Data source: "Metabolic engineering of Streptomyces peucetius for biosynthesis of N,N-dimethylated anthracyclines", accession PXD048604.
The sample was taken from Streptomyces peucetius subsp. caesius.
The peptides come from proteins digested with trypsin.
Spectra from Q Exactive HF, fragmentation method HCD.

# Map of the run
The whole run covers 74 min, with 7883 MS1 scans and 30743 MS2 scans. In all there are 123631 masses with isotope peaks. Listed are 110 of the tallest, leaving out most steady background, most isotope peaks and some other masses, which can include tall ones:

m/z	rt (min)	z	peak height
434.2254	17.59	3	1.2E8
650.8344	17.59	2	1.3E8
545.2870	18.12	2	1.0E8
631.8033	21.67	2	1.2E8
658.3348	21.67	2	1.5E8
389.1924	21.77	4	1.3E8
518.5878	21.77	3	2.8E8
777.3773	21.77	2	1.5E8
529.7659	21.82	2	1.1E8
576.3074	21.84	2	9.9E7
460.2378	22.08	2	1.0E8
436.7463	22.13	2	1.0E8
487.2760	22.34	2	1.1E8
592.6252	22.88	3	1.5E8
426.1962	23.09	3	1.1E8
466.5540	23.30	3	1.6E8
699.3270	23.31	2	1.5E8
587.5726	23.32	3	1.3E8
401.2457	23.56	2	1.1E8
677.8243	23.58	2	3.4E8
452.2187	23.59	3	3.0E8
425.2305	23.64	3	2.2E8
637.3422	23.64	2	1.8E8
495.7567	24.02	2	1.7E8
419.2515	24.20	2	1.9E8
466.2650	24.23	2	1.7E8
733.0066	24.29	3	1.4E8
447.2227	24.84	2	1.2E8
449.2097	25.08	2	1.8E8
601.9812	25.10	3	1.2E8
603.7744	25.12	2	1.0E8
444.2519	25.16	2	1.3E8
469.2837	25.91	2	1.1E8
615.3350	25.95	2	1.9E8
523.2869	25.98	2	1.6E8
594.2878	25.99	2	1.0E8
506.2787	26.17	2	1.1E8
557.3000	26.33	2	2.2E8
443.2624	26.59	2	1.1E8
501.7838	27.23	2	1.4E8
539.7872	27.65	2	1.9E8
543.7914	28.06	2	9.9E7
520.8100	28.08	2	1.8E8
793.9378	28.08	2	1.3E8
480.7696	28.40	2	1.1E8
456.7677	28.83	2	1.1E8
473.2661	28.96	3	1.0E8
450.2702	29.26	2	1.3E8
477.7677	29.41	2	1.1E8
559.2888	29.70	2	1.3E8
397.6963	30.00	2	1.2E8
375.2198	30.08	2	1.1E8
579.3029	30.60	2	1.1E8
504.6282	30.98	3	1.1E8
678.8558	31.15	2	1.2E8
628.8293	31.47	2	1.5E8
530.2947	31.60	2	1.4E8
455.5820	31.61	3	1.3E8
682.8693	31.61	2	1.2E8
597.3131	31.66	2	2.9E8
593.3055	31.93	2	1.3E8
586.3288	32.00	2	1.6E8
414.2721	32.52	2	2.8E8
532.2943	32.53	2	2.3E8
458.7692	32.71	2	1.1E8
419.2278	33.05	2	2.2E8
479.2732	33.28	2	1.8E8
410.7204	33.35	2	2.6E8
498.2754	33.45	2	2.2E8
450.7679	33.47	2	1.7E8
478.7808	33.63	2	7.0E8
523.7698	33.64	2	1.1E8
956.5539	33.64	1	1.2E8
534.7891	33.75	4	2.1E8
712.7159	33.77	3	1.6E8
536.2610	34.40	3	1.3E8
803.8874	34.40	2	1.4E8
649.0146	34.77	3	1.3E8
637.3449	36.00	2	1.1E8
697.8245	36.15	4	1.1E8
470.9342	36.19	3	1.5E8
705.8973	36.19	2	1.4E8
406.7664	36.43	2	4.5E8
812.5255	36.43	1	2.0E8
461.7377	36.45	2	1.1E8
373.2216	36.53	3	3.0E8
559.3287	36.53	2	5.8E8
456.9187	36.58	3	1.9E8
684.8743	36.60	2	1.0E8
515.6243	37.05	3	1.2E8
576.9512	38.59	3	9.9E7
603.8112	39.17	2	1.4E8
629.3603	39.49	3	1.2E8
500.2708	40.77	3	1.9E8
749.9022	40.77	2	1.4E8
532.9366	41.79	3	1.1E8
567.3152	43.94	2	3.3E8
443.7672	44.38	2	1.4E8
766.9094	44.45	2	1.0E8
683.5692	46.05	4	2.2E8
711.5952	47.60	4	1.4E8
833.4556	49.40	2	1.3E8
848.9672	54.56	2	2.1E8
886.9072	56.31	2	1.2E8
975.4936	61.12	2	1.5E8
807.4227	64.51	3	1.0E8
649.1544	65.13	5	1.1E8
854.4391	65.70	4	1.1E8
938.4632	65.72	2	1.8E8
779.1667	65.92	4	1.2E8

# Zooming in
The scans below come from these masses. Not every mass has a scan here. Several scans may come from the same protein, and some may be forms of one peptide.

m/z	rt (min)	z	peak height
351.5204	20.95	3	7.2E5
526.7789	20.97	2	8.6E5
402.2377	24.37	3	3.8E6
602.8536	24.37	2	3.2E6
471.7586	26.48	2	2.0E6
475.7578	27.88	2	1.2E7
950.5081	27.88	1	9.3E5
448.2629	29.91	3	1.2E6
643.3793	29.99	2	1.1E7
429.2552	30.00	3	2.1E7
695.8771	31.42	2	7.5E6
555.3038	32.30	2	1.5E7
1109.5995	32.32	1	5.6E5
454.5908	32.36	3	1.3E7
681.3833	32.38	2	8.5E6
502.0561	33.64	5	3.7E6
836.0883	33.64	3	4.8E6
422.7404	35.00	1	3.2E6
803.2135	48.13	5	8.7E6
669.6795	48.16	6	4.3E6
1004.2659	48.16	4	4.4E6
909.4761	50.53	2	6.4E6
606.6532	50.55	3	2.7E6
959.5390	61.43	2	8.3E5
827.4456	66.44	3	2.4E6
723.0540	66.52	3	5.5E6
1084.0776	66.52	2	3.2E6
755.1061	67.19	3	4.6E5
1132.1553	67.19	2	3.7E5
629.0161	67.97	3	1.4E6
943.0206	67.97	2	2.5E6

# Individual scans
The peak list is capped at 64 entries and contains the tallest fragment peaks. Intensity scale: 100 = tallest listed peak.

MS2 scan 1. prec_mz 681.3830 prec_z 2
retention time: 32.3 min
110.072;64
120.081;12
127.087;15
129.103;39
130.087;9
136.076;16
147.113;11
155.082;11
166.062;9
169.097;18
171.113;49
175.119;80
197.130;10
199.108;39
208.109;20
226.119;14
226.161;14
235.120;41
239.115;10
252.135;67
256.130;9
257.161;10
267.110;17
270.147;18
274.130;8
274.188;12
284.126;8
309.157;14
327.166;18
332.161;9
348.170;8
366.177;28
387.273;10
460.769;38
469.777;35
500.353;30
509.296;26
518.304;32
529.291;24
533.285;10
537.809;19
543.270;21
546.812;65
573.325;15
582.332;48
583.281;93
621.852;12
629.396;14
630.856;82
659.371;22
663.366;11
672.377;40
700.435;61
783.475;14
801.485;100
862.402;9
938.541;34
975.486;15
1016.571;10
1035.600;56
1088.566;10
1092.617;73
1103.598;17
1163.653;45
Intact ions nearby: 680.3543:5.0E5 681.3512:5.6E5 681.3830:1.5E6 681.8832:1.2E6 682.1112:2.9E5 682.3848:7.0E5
Top candidate: TPAGPHTAELIVR (almost certain, 99%)
Matched peaks:
  175.119 y1
  274.188 y2
  387.273 y3
  500.353 y4
  629.396 y5
  700.435 y6
  801.485 y7
  938.541 y8
  469.777 y8^2+
  1035.600 y9
  518.304 y9^2+
  1092.617 y10
  546.812 y10^2+
  1163.653 y11
  582.332 y11^2+
  630.856 y12^2+
  199.108 b2
  270.147 b3
  327.166 b4
  862.402 b9
  975.486 b10
  1088.566 b11
  257.161 y2-NH3
  783.475 y7-H2O
  460.769 y8-H2O^2+
  509.296 y9-H2O^2+
  537.809 y10-H2O^2+
  573.325 y11-H2O^2+
  621.852 y12-H2O^2+
  252.135 b3-H2O
  309.157 b4-H2O
  543.270 b6-H2O
  171.113 a2
  672.377 parent-H2O^2+
  127.087 int GP-CO
  155.082 int GP
  169.097 int PA
  226.119 int PAG
  235.120 int PH
  239.115 int HT
  110.072 H immonium

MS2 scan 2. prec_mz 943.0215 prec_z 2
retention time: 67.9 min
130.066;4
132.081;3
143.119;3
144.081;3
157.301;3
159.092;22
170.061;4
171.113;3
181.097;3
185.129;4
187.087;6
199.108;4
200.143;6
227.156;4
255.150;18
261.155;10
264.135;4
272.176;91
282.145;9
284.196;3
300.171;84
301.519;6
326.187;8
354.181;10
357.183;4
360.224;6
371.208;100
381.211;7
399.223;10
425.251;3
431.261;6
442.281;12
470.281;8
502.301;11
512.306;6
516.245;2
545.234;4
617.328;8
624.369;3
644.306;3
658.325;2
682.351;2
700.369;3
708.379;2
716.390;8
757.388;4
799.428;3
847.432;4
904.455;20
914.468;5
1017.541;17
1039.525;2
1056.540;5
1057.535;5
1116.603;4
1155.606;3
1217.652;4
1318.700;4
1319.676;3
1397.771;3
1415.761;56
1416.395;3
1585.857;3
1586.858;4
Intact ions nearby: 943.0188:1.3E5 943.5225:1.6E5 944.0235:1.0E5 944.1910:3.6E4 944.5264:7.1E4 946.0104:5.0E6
Top candidate: WIAVPTTVLGMVDAAVGGK (almost certain, 99%)
Matched peaks:
  261.155 y3
  360.224 y4
  431.261 y5
  502.301 y6
  617.328 y7
  716.390 y8
  847.432 y9
  904.455 y10
  1017.541 y11
  1116.603 y12
  1217.652 y13
  1318.700 y14
  1415.761 y15
  708.379 y15^2+
  1585.857 y17
  300.171 b2
  371.208 b3
  470.281 b4
  272.176 a2
  442.281 a4
  143.119 int AV-CO
  171.113 int AV
  181.097 int PT-H2O
  185.129 int IA
  199.108 int PT
  284.196 int IAV
  399.223 int VPTT
  512.306 int PTTVL
  159.092 W immonium
  1586.858 y17 isotope

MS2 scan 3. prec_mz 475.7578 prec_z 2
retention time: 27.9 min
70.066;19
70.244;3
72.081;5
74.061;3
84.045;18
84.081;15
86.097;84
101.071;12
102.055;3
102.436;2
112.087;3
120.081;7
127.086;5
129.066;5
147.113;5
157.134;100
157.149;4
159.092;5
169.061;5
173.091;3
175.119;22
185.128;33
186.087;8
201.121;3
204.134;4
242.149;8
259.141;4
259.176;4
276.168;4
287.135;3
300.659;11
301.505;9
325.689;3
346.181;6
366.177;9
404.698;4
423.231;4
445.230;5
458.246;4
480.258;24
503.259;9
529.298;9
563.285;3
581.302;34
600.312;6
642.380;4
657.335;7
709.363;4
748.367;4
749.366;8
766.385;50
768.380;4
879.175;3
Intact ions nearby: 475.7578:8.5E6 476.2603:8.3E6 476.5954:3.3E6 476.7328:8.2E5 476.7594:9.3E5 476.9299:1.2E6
Top candidate: ALGQTGFTR (almost certain, 99%)
Matched peaks:
  175.119 y1
  276.168 y2
  423.231 y3
  480.258 y4
  581.302 y5
  709.363 y6
  766.385 y7
  185.128 b2
  242.149 b3
  259.141 y2-NH3
  563.285 y5-H2O
  346.181 y6-H2O^2+
  748.367 y7-H2O
  749.366 y7-NH3
  657.335 b7-H2O
  157.134 a2
  186.087 int GQ
  287.135 int GQT
  74.061 T immonium
  84.045 Q-NH3 immonium
  86.097 L/I immonium
  101.071 Q immonium
  112.087 R-NH3 immonium
  120.081 F immonium
Probably co-isolated: KLTDALQGPGGNAGK, 3+, precursor 476.26. Ions: y1 147.113, y2 204.134, y6 503.259, b5 529.298, y7 600.312, b6 642.380

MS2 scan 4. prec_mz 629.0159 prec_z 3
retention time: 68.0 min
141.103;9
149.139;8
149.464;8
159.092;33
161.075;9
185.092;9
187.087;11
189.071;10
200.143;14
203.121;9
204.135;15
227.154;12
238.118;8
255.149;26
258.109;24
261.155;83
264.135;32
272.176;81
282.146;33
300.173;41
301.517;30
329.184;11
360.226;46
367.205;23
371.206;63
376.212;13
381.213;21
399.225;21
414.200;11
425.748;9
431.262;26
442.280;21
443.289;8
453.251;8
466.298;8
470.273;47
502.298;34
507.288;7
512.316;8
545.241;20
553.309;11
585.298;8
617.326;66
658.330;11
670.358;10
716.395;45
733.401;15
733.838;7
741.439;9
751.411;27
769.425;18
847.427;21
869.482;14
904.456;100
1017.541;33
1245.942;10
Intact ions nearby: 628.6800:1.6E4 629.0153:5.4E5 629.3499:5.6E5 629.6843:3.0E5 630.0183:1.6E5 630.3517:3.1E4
The same neutral mass as scan 2, in a different charge state and at about the same time. Shared peaks include that scan's y4, y5, y6, y7, y8, y9, y10 and y11.
Top candidate: WIAVPTTVLGMVDAAVGGK (almost certain, 99%)
Matched peaks:
  204.135 y2
  261.155 y3
  360.226 y4
  431.262 y5
  502.298 y6
  617.326 y7
  716.395 y8
  847.427 y9
  904.456 y10
  1017.541 y11
  300.173 b2
  371.206 b3
  470.273 b4
  769.425 b7
  751.411 b7-H2O
  272.176 a2
  442.280 a4
  161.075 int GM-CO
  189.071 int GM
  258.109 int DAA
  399.225 int VPTT
  159.092 W immonium

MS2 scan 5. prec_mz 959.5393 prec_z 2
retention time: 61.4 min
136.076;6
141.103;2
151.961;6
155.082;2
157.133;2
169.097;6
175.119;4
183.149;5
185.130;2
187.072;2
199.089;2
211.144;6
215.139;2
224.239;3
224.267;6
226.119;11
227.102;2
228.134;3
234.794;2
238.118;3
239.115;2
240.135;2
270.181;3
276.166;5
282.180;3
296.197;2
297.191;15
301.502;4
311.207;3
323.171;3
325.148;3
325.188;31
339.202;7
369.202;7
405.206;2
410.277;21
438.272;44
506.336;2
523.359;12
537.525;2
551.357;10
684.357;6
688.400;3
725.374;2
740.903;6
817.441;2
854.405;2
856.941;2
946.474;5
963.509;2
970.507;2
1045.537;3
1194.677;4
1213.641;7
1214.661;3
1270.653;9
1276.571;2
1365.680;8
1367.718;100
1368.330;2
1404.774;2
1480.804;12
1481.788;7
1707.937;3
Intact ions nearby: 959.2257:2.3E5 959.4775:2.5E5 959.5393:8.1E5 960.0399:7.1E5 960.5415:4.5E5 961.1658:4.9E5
Top candidate: IPAGVLPGPAVEEALVETR (almost certain, 99%)
Matched peaks:
  175.119 y1
  276.166 y2
  405.206 y3
  688.400 y6
  817.441 y7
  946.474 y8
  1045.537 y9
  1213.641 y11
  1270.653 y12
  1367.718 y13
  684.357 y13^2+
  1480.804 y14
  740.903 y14^2+
  1707.937 y17
  211.144 b2
  282.180 b3
  339.202 b4
  438.272 b5
  551.357 b6
  183.149 a2
  311.207 a4
  410.277 a5
  523.359 a6
  141.103 int PA-CO
  155.082 int PG
  157.133 int AL-CO
  169.097 int PA
  185.130 int AL
  226.119 int PAG
  228.134 int AGV
  270.181 int GVL
  323.171 int PGPA
  325.188 int PAGV

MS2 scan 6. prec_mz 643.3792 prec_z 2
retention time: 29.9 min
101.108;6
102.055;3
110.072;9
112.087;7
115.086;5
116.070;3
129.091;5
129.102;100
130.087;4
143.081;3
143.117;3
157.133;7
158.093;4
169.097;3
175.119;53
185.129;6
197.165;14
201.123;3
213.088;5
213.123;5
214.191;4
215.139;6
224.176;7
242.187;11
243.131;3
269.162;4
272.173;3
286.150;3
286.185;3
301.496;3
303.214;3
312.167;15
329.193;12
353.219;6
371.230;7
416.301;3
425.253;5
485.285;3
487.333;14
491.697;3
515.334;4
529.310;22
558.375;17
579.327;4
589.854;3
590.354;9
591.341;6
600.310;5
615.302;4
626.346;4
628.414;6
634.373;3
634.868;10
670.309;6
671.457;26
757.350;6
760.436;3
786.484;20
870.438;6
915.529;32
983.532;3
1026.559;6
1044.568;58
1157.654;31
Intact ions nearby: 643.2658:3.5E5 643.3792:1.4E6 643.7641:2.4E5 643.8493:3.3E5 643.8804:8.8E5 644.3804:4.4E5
Top candidate: KLEEDLAAIKR (almost certain, 99%)
Matched peaks:
  175.119 y1
  303.214 y2
  416.301 y3
  487.333 y4
  558.375 y5
  671.457 y6
  786.484 y7
  915.529 y8
  1044.568 y9
  1157.654 y10
  579.327 y10^2+
  242.187 b2
  371.230 b3
  615.302 b5
  983.532 b9
  158.093 y1-NH3
  286.185 y2-NH3
  1026.559 y9-H2O
  224.176 b2-H2O
  353.219 b3-H2O
  101.108 a1
  214.191 a2
  634.373 parent-H2O^2+
  634.868 parent-NH3^2+
  115.086 int AA-CO
  143.081 int AA
  157.133 int LA-CO
  185.129 int LA
  102.055 E immonium
  112.087 R-NH3 immonium

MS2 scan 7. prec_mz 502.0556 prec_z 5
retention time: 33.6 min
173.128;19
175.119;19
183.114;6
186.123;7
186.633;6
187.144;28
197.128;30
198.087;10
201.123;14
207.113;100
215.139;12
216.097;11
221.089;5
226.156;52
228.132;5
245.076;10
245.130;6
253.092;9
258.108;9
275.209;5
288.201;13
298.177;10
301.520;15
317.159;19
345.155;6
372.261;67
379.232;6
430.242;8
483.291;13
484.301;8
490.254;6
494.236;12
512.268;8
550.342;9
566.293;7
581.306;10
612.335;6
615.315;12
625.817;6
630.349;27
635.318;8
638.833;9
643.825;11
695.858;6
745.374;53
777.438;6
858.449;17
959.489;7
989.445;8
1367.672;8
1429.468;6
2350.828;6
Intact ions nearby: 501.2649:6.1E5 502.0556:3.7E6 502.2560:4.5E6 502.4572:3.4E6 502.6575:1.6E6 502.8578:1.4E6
Top candidate: GASFPVTVDHKYGSTTIDEEPKK (highly likely, 90%)
Matched peaks:
  275.209 y2
  372.261 y3
  186.633 y3^2+
  630.349 y5
  745.374 y6
  858.449 y7
  959.489 y8
  1367.672 y12
  216.097 b3
  483.291 y4-H2O
  612.335 y5-H2O
  198.087 b3-H2O
  345.155 b4-H2O
  298.177 int PVT
  512.268 int PVTVD

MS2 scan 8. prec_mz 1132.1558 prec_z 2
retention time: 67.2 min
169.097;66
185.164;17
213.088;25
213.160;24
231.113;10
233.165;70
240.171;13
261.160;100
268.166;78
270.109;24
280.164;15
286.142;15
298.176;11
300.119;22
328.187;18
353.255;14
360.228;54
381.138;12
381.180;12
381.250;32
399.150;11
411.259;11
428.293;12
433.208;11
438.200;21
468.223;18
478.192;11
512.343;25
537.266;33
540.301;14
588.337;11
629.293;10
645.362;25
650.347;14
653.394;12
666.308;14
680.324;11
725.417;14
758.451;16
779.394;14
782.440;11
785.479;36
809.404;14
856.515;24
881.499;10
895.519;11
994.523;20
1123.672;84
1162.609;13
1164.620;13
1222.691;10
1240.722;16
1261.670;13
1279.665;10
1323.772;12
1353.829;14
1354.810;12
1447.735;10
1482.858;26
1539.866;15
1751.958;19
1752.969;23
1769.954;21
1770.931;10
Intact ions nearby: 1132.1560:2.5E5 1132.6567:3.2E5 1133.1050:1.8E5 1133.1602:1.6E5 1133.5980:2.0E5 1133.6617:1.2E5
Top candidate: FIVLDGLGKPTVLEGPDPAVLL (highly likely, 90%)
Matched peaks:
  512.343 y5
  261.160 b2
  360.228 b3
  588.337 b5
  645.362 b6
  758.451 b7
  1240.722 b12
  1353.829 b13
  1482.858 b14
  1539.866 b15
  1751.958 b17
  1123.672 b11-H2O
  233.165 a2
  268.166 int PAV
  270.109 int GPD
  280.164 int PTV-H2O
  286.142 int LDG
  298.176 int PTV
  328.187 int VLD
  381.180 int PDPA
  381.250 int PAVL
  399.150 int EGPD
  411.259 int PTVL
  540.301 int PTVLE
  1752.969 b17 isotope

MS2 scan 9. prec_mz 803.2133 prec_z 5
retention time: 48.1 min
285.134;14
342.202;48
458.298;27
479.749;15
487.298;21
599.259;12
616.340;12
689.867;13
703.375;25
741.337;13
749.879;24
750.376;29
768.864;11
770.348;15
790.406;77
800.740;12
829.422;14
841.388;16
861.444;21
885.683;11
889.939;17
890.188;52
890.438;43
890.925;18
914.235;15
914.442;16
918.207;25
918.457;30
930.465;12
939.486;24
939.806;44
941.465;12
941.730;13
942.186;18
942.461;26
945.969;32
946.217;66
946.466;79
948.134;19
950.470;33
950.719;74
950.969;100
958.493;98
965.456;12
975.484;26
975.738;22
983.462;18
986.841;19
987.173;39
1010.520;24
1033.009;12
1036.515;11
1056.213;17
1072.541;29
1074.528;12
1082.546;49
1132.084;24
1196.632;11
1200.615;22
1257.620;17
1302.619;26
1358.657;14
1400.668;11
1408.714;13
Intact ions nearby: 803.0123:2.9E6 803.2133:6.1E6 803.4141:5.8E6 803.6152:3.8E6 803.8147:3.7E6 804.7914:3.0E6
Top candidate: LVELGADFHAAAPFTAHVVADRNLHTGQNPASSEQLAR isolated at M+1 (almost certain, 99%)
Matched peaks:
  487.298 y4
  616.340 y5
  703.375 y6
  790.406 y7
  861.444 y8
  958.493 y9
  479.749 y9^2+
  1072.541 y10
  1200.615 y11
  1257.620 y12
  1358.657 y13
  1033.009 y19^2+
  1082.546 y20^2+
  1132.084 y21^2+
  800.740 y22^3+
  1408.714 y26^2+
  939.486 y26^3+
  986.841 y28^3+
  1010.520 y29^3+
  1056.213 y30^3+
  342.202 b3
  1074.528 b31^3+
  941.465 y9-NH3
  942.461 y9-NH3 isotope
  987.173 y28^3+ isotope

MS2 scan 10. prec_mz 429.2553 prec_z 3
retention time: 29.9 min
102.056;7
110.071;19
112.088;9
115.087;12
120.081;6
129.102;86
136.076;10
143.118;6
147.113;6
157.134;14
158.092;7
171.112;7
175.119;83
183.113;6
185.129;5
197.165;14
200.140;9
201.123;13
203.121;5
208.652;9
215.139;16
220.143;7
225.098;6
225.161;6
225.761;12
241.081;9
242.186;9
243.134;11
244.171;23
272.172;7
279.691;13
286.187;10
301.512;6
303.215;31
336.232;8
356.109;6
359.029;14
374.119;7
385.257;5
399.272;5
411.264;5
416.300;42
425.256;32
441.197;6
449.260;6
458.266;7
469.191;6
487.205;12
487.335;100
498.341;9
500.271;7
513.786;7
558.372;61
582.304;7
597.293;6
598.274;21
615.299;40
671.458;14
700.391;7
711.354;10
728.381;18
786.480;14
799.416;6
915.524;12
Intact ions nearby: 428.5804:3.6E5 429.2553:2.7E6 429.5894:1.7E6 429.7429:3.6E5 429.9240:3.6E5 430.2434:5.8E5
The same neutral mass as scan 6, at another charge and at about the same time. Recurring here: scan 6's y1, y2, y3, y4, y5, y6, y7 and y8.
Top candidate: KLEEDLAAIKR (almost certain, 99%)
Matched peaks:
  175.119 y1
  303.215 y2
  416.300 y3
  208.652 y3^2+
  487.335 y4
  244.171 y4^2+
  558.372 y5
  279.691 y5^2+
  671.458 y6
  336.232 y6^2+
  786.480 y7
  915.524 y8
  458.266 y8^2+
  242.186 b2
  500.271 b4
  615.299 b5
  728.381 b6
  799.416 b7
  158.092 y1-NH3
  286.187 y2-NH3
  399.272 y3-NH3
  200.140 y3-NH3^2+
  449.260 y8-H2O^2+
  513.786 y9-H2O^2+
  225.161 b2-NH3
  597.293 b5-H2O
  598.274 b5-NH3
  711.354 b6-NH3
  700.391 a6
  157.134 int LA-CO
  185.129 int LA
  215.139 int LE-CO
  243.134 int LE
  356.109 int EED-H2O
  374.119 int EED
  487.205 int LEED
  102.056 E immonium
  112.088 R-NH3 immonium

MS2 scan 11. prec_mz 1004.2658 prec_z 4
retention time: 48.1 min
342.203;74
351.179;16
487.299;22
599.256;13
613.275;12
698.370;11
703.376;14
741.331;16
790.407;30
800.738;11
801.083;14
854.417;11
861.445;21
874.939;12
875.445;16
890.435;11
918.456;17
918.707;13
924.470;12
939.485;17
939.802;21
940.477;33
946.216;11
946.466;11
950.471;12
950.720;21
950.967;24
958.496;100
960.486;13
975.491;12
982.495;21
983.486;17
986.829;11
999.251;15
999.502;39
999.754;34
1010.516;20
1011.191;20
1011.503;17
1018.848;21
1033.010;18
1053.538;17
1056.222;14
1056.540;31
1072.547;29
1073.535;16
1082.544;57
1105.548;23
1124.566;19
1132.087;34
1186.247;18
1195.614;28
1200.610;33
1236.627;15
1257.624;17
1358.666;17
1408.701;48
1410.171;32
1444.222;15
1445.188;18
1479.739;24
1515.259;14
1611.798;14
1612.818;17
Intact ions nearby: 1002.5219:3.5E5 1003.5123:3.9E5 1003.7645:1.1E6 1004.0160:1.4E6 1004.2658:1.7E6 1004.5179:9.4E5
Top candidate: LVELGADFHAAAPFTAHVVADRNLHTGQNPASSEQLAR isolated at M+3 (almost certain, 99%)
Matched peaks:
  487.299 y4
  703.376 y6
  790.407 y7
  861.445 y8
  958.496 y9
  1072.547 y10
  1200.610 y11
  1257.624 y12
  1358.666 y13
  1033.010 y19^2+
  1082.544 y20^2+
  1132.087 y21^2+
  800.738 y22^3+
  1408.701 y26^2+
  939.485 y26^3+
  1444.222 y27^2+
  1479.739 y28^2+
  986.829 y28^3+
  1515.259 y29^2+
  1010.516 y29^3+
  1186.247 y34^3+
  950.471 y36^4+
  342.203 b3
  698.370 b7
  982.495 b9
  1053.538 b10
  1124.566 b11
  1195.614 b12
  1611.798 b16
  874.939 b17^2+
  924.470 b18^2+
  940.477 y9-H2O
  1073.535 y20-H2O^2+
  999.251 parent-NH3^4+
  351.179 int HAAA
  875.445 b17^2+ isotope
  950.720 y36^4+ isotope
  950.967 y36^4+ 2nd isotope
  999.502 parent-NH3^4+ isotope
  999.754 parent-NH3^4+ 2nd isotope

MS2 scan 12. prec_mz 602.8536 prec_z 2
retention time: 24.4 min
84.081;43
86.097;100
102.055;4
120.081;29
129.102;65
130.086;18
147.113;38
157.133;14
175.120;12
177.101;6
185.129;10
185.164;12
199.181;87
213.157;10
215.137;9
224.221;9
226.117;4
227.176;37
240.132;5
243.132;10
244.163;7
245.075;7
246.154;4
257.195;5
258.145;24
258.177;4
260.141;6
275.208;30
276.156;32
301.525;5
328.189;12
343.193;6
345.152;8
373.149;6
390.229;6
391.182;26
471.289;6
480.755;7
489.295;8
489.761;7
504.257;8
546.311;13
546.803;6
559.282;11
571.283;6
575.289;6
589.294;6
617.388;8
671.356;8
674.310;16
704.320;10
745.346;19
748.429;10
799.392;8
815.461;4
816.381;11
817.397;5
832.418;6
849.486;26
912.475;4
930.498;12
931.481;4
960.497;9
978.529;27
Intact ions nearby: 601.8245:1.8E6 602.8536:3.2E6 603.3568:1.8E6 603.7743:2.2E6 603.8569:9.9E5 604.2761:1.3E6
Top candidate: LLETMKVDKK (almost certain, 99%)
Matched peaks:
  147.113 y1
  275.208 y2
  390.229 y3
  489.295 y4
  617.388 y5
  748.429 y6
  849.486 y7
  978.529 y8
  489.761 y8^2+
  546.311 y9^2+
  227.176 b2
  815.461 b7
  930.498 b8
  129.102 y1-H2O
  130.086 y1-NH3
  257.195 y2-H2O
  258.177 y2-NH3
  471.289 y4-H2O
  480.755 y8-H2O^2+
  912.475 b8-H2O
  199.181 a2
  215.137 int LE-CO
  243.132 int LE
  260.141 int MK
  84.081 K-NH3 immonium
  86.097 L/I immonium
  102.055 E immonium
Probably co-isolated: EGGFAADGETPR, 2+, precursor 603.77. Ions: y1 175.120, y5 559.282, y6 674.310, y7 745.346, y8 816.381

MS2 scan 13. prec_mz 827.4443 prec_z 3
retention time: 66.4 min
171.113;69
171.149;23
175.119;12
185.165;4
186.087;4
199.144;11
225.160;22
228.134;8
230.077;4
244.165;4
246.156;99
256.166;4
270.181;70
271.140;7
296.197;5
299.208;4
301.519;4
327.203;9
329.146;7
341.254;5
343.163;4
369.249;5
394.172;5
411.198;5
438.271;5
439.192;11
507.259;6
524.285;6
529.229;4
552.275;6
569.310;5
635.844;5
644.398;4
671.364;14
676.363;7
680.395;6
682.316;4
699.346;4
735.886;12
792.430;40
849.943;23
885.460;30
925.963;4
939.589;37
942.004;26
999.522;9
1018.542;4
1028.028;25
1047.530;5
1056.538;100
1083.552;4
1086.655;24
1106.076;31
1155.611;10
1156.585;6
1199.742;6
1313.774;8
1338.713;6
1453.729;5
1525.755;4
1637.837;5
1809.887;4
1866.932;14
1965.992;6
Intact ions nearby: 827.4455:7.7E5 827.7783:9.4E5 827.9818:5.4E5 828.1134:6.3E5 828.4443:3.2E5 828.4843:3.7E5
Top candidate: AVVVGGDLADLEAGLAALAAGREDAR (almost certain, 99%)
Matched peaks:
  175.119 y1
  246.156 y2
  635.844 y13^2+
  671.364 y14^2+
  735.886 y15^2+
  792.430 y16^2+
  849.943 y17^2+
  885.460 y18^2+
  942.004 y19^2+
  999.522 y20^2+
  1028.028 y21^2+
  1056.538 y22^2+
  1106.076 y23^2+
  1155.611 y24^2+
  171.113 b2
  270.181 b3
  369.249 b4
  1083.552 y11-NH3
  1453.729 y15-NH3
  1047.530 y22-H2O^2+
  341.254 a4
  171.149 int VV-CO
  199.144 int VV
  230.077 int GGD
  256.166 int VVG
  327.203 int AALA
  329.146 int VGGD
  343.163 int GGDL

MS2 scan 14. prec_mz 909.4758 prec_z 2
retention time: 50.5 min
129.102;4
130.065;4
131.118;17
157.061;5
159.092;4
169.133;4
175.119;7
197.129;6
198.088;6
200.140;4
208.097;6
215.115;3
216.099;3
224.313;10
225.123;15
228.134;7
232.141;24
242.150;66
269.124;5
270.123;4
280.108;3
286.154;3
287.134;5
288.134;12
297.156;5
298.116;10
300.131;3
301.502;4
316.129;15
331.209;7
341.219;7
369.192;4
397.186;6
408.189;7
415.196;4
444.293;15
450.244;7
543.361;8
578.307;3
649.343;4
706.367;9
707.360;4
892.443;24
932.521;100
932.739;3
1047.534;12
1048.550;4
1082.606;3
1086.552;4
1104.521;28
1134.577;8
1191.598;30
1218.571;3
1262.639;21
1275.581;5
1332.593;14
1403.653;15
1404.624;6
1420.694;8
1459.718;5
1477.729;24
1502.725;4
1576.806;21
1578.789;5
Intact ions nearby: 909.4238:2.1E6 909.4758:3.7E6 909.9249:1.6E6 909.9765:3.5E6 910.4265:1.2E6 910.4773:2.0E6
Top candidate: IQVGGTAGSDPYEVLVGR (almost certain, 99%)
Matched peaks:
  175.119 y1
  232.141 y2
  331.209 y3
  444.293 y4
  543.361 y5
  932.521 y8
  1134.577 y10
  1191.598 y11
  1262.639 y12
  1477.729 y15
  1576.806 y16
  242.150 b2
  341.219 b3
  1275.581 b13
  215.115 y2-NH3
  1459.718 y15-H2O
  225.123 b2-NH3
  198.088 int GGT-H2O
  200.140 int QV-CO
  216.099 int GGT
  228.134 int QV
  287.134 int GGTA

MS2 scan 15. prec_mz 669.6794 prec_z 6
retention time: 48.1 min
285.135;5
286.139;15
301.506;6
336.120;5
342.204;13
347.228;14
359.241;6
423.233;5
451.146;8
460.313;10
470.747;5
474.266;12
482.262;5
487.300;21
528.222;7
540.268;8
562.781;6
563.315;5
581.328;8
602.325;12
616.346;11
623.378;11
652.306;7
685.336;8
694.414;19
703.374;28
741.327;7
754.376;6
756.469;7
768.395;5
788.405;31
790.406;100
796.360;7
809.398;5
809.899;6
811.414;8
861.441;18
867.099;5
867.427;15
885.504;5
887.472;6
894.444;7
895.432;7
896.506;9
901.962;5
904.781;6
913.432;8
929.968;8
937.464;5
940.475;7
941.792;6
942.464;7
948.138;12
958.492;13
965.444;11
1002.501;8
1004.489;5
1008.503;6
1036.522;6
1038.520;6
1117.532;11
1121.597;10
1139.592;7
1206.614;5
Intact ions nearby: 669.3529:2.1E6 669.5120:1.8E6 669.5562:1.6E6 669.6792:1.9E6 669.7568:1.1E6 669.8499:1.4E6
Top candidate: LVELGADFHAAAPFTAHVVADRNLHTGQNPASSEQLAR isolated at M+2 (about even, 50%); else LVELGADFHAAAPFTAHVVADRN[+0.9840]LHTGQNPASSEQLAR isolated at M+1 (less likely, 5%)
A deamidated peptide is hard to tell from a heavier isotope of the unmodified one.
Matched peaks (best match):
  359.241 y3
  487.300 y4
  616.346 y5
  703.374 y6
  790.406 y7
  861.441 y8
  958.492 y9
  342.204 b3
  562.781 b11^2+
  940.475 y9-H2O
  470.747 y9-H2O^2+
  286.139 int VAD

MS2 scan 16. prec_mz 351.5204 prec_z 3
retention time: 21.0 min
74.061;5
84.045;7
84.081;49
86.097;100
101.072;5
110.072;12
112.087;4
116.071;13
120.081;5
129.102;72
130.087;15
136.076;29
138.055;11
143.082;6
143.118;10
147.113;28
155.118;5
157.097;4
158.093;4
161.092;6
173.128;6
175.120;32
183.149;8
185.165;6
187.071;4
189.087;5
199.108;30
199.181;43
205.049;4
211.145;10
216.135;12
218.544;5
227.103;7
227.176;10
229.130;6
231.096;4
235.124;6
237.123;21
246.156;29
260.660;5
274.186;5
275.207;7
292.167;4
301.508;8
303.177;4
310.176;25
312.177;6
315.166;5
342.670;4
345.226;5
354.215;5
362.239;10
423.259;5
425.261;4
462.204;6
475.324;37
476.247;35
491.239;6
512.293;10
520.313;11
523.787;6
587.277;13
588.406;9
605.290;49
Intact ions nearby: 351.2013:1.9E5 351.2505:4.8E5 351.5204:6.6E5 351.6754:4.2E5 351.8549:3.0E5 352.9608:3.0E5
Top candidate: AM[+15.9949]KADPLYK (highly likely, 95%)
Matched peaks:
  147.113 y1
  74.061 y1^2+
  310.176 y2
  423.259 y3
  520.313 y4
  260.660 y4^2+
  129.102 y1-H2O
  130.087 y1-NH3
  292.167 y2-H2O
  354.215 b4-CH4SO
  315.166 int KAD
  462.204 int M[+15.9949]KAD
  84.081 K-NH3 immonium
  86.097 L/I immonium
  136.076 Y immonium

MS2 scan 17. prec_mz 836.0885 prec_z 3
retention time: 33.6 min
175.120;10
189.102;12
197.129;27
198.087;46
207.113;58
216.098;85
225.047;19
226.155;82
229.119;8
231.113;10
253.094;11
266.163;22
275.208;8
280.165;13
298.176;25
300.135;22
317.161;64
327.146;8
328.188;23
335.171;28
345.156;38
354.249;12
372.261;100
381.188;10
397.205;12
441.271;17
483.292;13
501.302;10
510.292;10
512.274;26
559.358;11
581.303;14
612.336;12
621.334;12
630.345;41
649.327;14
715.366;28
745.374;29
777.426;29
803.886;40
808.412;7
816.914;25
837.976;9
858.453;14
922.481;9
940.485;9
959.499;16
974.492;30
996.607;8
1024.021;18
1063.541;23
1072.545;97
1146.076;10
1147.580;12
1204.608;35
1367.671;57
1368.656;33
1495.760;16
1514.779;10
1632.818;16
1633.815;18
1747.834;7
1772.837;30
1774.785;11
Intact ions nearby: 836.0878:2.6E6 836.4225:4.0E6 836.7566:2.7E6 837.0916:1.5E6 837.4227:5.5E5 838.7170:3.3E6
The same neutral mass as scan 7, at another charge and at about the same time. Recurring here: that scan's b3, y2, y3, y5, y6, y7, y8 and y12.
Top candidate: GASFPVTVDHKYGSTTIDEEPKK (almost certain, 99%)
Matched peaks:
  275.208 y2
  372.261 y3
  501.302 y4
  630.345 y5
  745.374 y6
  858.453 y7
  959.499 y8
  1147.580 y10
  1204.608 y11
  1367.671 y12
  1495.760 y13
  1632.818 y14
  816.914 y14^2+
  1747.834 y15
  974.492 y17^2+
  1024.021 y18^2+
  1072.545 y19^2+
  1146.076 y20^2+
  216.098 b3
  354.249 y3-H2O
  483.292 y4-H2O
  612.336 y5-H2O
  808.412 y14-NH3^2+
  1063.541 y19-H2O^2+
  198.087 b3-H2O
  345.156 b4-H2O
  197.129 int PV
  226.155 int PK
  229.119 int ID
  253.094 int DH
  266.163 int HK
  280.165 int PVT-H2O
  298.176 int PVT
  381.188 int DHK
  512.274 int PVTVD
  649.327 int PVTVDH
  1633.815 y14 isotope

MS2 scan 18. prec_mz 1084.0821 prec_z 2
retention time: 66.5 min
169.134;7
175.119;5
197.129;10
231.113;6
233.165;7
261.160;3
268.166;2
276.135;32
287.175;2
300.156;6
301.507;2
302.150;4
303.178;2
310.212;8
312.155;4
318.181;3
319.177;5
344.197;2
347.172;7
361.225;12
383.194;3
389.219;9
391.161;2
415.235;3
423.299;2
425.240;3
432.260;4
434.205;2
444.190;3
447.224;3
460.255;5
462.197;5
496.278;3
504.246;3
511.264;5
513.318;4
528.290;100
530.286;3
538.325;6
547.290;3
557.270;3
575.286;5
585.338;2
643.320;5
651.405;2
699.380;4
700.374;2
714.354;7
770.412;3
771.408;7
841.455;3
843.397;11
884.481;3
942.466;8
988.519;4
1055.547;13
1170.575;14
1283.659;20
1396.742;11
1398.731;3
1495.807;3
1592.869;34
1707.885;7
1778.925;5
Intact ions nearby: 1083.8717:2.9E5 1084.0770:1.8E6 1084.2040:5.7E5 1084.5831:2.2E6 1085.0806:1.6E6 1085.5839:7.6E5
Top candidate: AGFIADPVILDLVEADPQGAR (highly likely, 90%)
Matched peaks:
  175.119 y1
  303.178 y3
  528.290 y5
  643.320 y6
  714.354 y7
  843.397 y8
  942.466 y9
  1055.547 y10
  1170.575 y11
  1283.659 y12
  1396.742 y13
  1495.807 y14
  1592.869 y15
  1707.885 y16
  1778.925 y17
  276.135 b3
  389.219 b4
  460.255 b5
  575.286 b6
  771.408 b8
  884.481 b9
  511.264 y5-NH3
  557.270 b6-H2O
  361.225 a4
  432.260 a5
  547.290 a6
  169.134 int PV-CO
  197.129 int PV
  233.165 int FI-CO
  261.160 int FI
  300.156 int IAD
  310.212 int PVI
  312.155 int DPV
  318.181 int GFI
  383.194 int ADPV
  423.299 int PVIL
  425.240 int DPVI
  447.224 int FIAD
  538.325 int PVILD
  651.405 int PVILDL

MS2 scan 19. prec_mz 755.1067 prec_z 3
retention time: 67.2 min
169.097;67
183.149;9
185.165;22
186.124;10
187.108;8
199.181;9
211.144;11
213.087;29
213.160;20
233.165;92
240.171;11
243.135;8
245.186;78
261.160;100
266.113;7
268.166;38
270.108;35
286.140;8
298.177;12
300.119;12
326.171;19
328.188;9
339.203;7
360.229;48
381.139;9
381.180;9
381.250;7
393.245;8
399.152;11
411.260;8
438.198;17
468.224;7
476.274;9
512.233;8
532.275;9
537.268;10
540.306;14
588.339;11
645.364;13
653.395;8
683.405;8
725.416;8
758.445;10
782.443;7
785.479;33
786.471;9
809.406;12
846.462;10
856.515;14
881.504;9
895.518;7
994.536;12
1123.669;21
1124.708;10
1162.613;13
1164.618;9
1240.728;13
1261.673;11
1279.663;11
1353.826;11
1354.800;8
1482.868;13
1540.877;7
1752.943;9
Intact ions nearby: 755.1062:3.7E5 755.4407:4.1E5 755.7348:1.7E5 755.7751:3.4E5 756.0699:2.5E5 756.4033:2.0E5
Same neutral mass as scan 8, at another charge and at about the same time. Recurring here: scan 8's b2, b3, b5, b6, b7, b12, b13 and b14.
Top candidate: FIVLDGLGKPTVLEGPDPAVLL (highly likely, 90%)
Matched peaks:
  245.186 y2
  261.160 b2
  360.229 b3
  588.339 b5
  645.364 b6
  758.445 b7
  1240.728 b12
  1353.826 b13
  1482.868 b14
  1123.669 b11-H2O
  233.165 a2
  268.166 int PAV
  270.108 int GPD
  286.140 int LDG
  298.177 int PTV
  328.188 int VLD
  381.180 int PDPA
  381.250 int PAVL
  399.152 int EGPD
  411.260 int PTVL
  540.306 int PTVLE

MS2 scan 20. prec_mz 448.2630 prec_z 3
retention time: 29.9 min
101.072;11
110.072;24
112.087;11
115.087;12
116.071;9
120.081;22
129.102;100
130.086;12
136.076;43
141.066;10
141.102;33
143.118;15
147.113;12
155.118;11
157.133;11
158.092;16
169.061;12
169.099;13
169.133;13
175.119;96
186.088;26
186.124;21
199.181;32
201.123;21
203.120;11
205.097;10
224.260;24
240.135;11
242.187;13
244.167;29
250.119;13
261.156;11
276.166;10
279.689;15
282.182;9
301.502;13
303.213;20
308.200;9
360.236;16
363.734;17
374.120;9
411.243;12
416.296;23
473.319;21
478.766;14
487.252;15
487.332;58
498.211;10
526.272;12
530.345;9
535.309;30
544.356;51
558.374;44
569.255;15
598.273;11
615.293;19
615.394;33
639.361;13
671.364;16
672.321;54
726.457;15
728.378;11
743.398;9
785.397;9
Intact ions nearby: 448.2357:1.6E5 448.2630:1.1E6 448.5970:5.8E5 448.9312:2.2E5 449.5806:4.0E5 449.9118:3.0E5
Top candidate: KLEEDLAAIK[+57.0215]R (less likely, 30%); else K[+57.0215]LEEDLAAIKR (less likely, 15%); else [+57.0215]-KLEEDLAAIKR (less likely, 5%)
These differ only in where the modification sits.
Matched peaks (best match):
  175.119 y1
  360.236 y2
  473.319 y3
  544.356 y4
  615.394 y5
  308.200 y5^2+
  242.187 b2
  615.293 b5
  728.378 b6
  158.092 y1-NH3
  598.273 b5-NH3
  374.120 int EED
  112.087 R-NH3 immonium

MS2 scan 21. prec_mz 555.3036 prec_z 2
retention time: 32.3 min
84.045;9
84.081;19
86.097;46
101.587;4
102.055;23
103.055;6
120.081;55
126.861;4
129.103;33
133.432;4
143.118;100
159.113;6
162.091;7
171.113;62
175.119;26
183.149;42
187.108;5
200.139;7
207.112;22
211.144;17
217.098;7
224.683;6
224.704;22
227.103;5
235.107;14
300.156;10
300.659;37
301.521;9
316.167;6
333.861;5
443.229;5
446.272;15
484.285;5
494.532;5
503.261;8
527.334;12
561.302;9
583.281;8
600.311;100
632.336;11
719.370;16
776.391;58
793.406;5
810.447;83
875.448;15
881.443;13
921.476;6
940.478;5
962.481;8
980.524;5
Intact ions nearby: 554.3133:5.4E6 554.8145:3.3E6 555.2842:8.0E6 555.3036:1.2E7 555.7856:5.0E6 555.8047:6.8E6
Top candidate: GLEPIPQAER (almost certain, 98%)
Matched peaks:
  175.119 y1
  503.261 y4
  600.311 y5
  300.659 y5^2+
  810.447 y7
  171.113 b2
  300.156 b3
  583.281 y5-NH3
  921.476 y8-H2O
  143.118 a2
  183.149 int PI-CO
  211.144 int PI
  227.103 int EP
  84.045 E-H2O immonium
  86.097 L/I immonium
  102.055 E immonium
Probably co-isolated: FSVGSADAVTR, 2+, precursor 555.28. Ions: b2 235.107, y4 446.272, y5 561.302, y6 632.336, y7 719.370, y8 776.391

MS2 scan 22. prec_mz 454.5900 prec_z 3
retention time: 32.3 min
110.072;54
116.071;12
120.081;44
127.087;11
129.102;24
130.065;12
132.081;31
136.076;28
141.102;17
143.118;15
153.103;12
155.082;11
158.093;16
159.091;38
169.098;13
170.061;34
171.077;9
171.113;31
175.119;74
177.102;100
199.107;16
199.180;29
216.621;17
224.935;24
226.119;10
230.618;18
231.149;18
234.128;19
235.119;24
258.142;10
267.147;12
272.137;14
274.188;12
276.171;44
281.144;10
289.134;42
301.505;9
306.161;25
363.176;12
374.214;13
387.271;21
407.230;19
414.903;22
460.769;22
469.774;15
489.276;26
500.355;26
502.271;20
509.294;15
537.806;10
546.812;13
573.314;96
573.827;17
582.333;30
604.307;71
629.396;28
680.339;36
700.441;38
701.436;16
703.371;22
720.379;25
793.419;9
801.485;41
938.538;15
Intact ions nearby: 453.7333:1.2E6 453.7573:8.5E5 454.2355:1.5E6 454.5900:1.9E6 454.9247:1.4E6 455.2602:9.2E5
The same neutral mass as scan 1, at another charge and at about the same time. Shared peaks include scan 1's y4, y5, y6, y7, y8, y8^2+, y10^2+ and y11^2+.
Top candidate: TPAGPHTAELIVR (almost certain, 99%)
Matched peaks:
  175.119 y1
  274.188 y2
  387.271 y3
  500.355 y4
  629.396 y5
  700.441 y6
  801.485 y7
  938.538 y8
  469.774 y8^2+
  546.812 y10^2+
  582.333 y11^2+
  199.107 b2
  281.144 b6^2+
  158.093 y1-NH3
  460.769 y8-H2O^2+
  509.294 y9-H2O^2+
  537.806 y10-H2O^2+
  272.137 b6-H2O^2+
  171.113 a2
  226.119 int PAG
  363.176 int AGPH
  110.072 H immonium

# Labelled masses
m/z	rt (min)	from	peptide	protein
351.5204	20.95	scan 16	AM[+15.9949]KADPLYK	-
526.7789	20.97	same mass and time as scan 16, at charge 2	AM[+15.9949]KADPLYK	-
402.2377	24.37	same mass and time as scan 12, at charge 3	LLETMKVDKK	aroB
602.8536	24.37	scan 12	LLETMKVDKK	aroB
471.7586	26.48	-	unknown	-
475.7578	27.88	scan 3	ALGQTGFTR	aroB
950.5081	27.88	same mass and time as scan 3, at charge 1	ALGQTGFTR	aroB
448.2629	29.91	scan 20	KLEEDLAAIK[+57.0215]R (only a guess)	-
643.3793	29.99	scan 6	KLEEDLAAIKR	-
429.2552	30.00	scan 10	KLEEDLAAIKR	-
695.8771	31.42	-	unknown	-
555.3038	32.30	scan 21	GLEPIPQAER	-
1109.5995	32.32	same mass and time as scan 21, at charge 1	GLEPIPQAER	-
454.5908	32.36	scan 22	TPAGPHTAELIVR	aroB
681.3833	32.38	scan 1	TPAGPHTAELIVR	aroB
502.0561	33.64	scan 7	GASFPVTVDHKYGSTTIDEEPKK	-
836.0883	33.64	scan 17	GASFPVTVDHKYGSTTIDEEPKK	-
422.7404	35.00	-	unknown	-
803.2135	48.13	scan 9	LVELGADFHAAAPFTAHVVADRNLHTGQNPASSEQLAR isolated at M+1	-
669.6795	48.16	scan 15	LVELGADFHAAAPFTAHVVADRNLHTGQNPASSEQLAR isolated at M+2 (only a guess)	-
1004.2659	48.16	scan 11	LVELGADFHAAAPFTAHVVADRNLHTGQNPASSEQLAR isolated at M+3	-
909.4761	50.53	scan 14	IQVGGTAGSDPYEVLVGR	aroB
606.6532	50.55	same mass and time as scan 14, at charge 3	IQVGGTAGSDPYEVLVGR	aroB
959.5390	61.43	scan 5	IPAGVLPGPAVEEALVETR	-
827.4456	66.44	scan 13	AVVVGGDLADLEAGLAALAAGREDAR	-
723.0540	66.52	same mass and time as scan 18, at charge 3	AGFIADPVILDLVEADPQGAR	aroB
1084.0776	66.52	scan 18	AGFIADPVILDLVEADPQGAR	aroB
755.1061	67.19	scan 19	FIVLDGLGKPTVLEGPDPAVLL	aroB
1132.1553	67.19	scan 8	FIVLDGLGKPTVLEGPDPAVLL	aroB
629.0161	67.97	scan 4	WIAVPTTVLGMVDAAVGGK	aroB
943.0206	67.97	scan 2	WIAVPTTVLGMVDAAVGGK	aroB

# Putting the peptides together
- Scans 1, 2, 3, 4, 8, 12, 14, 18, 19 and 22: 7 peptides of 3-dehydroquinate synthase (aroB, A0ABY6I278). These scans cover residues 9-26, 92-100, 129-147, 193-226, 318-327 and 335-356 of its 364 residues.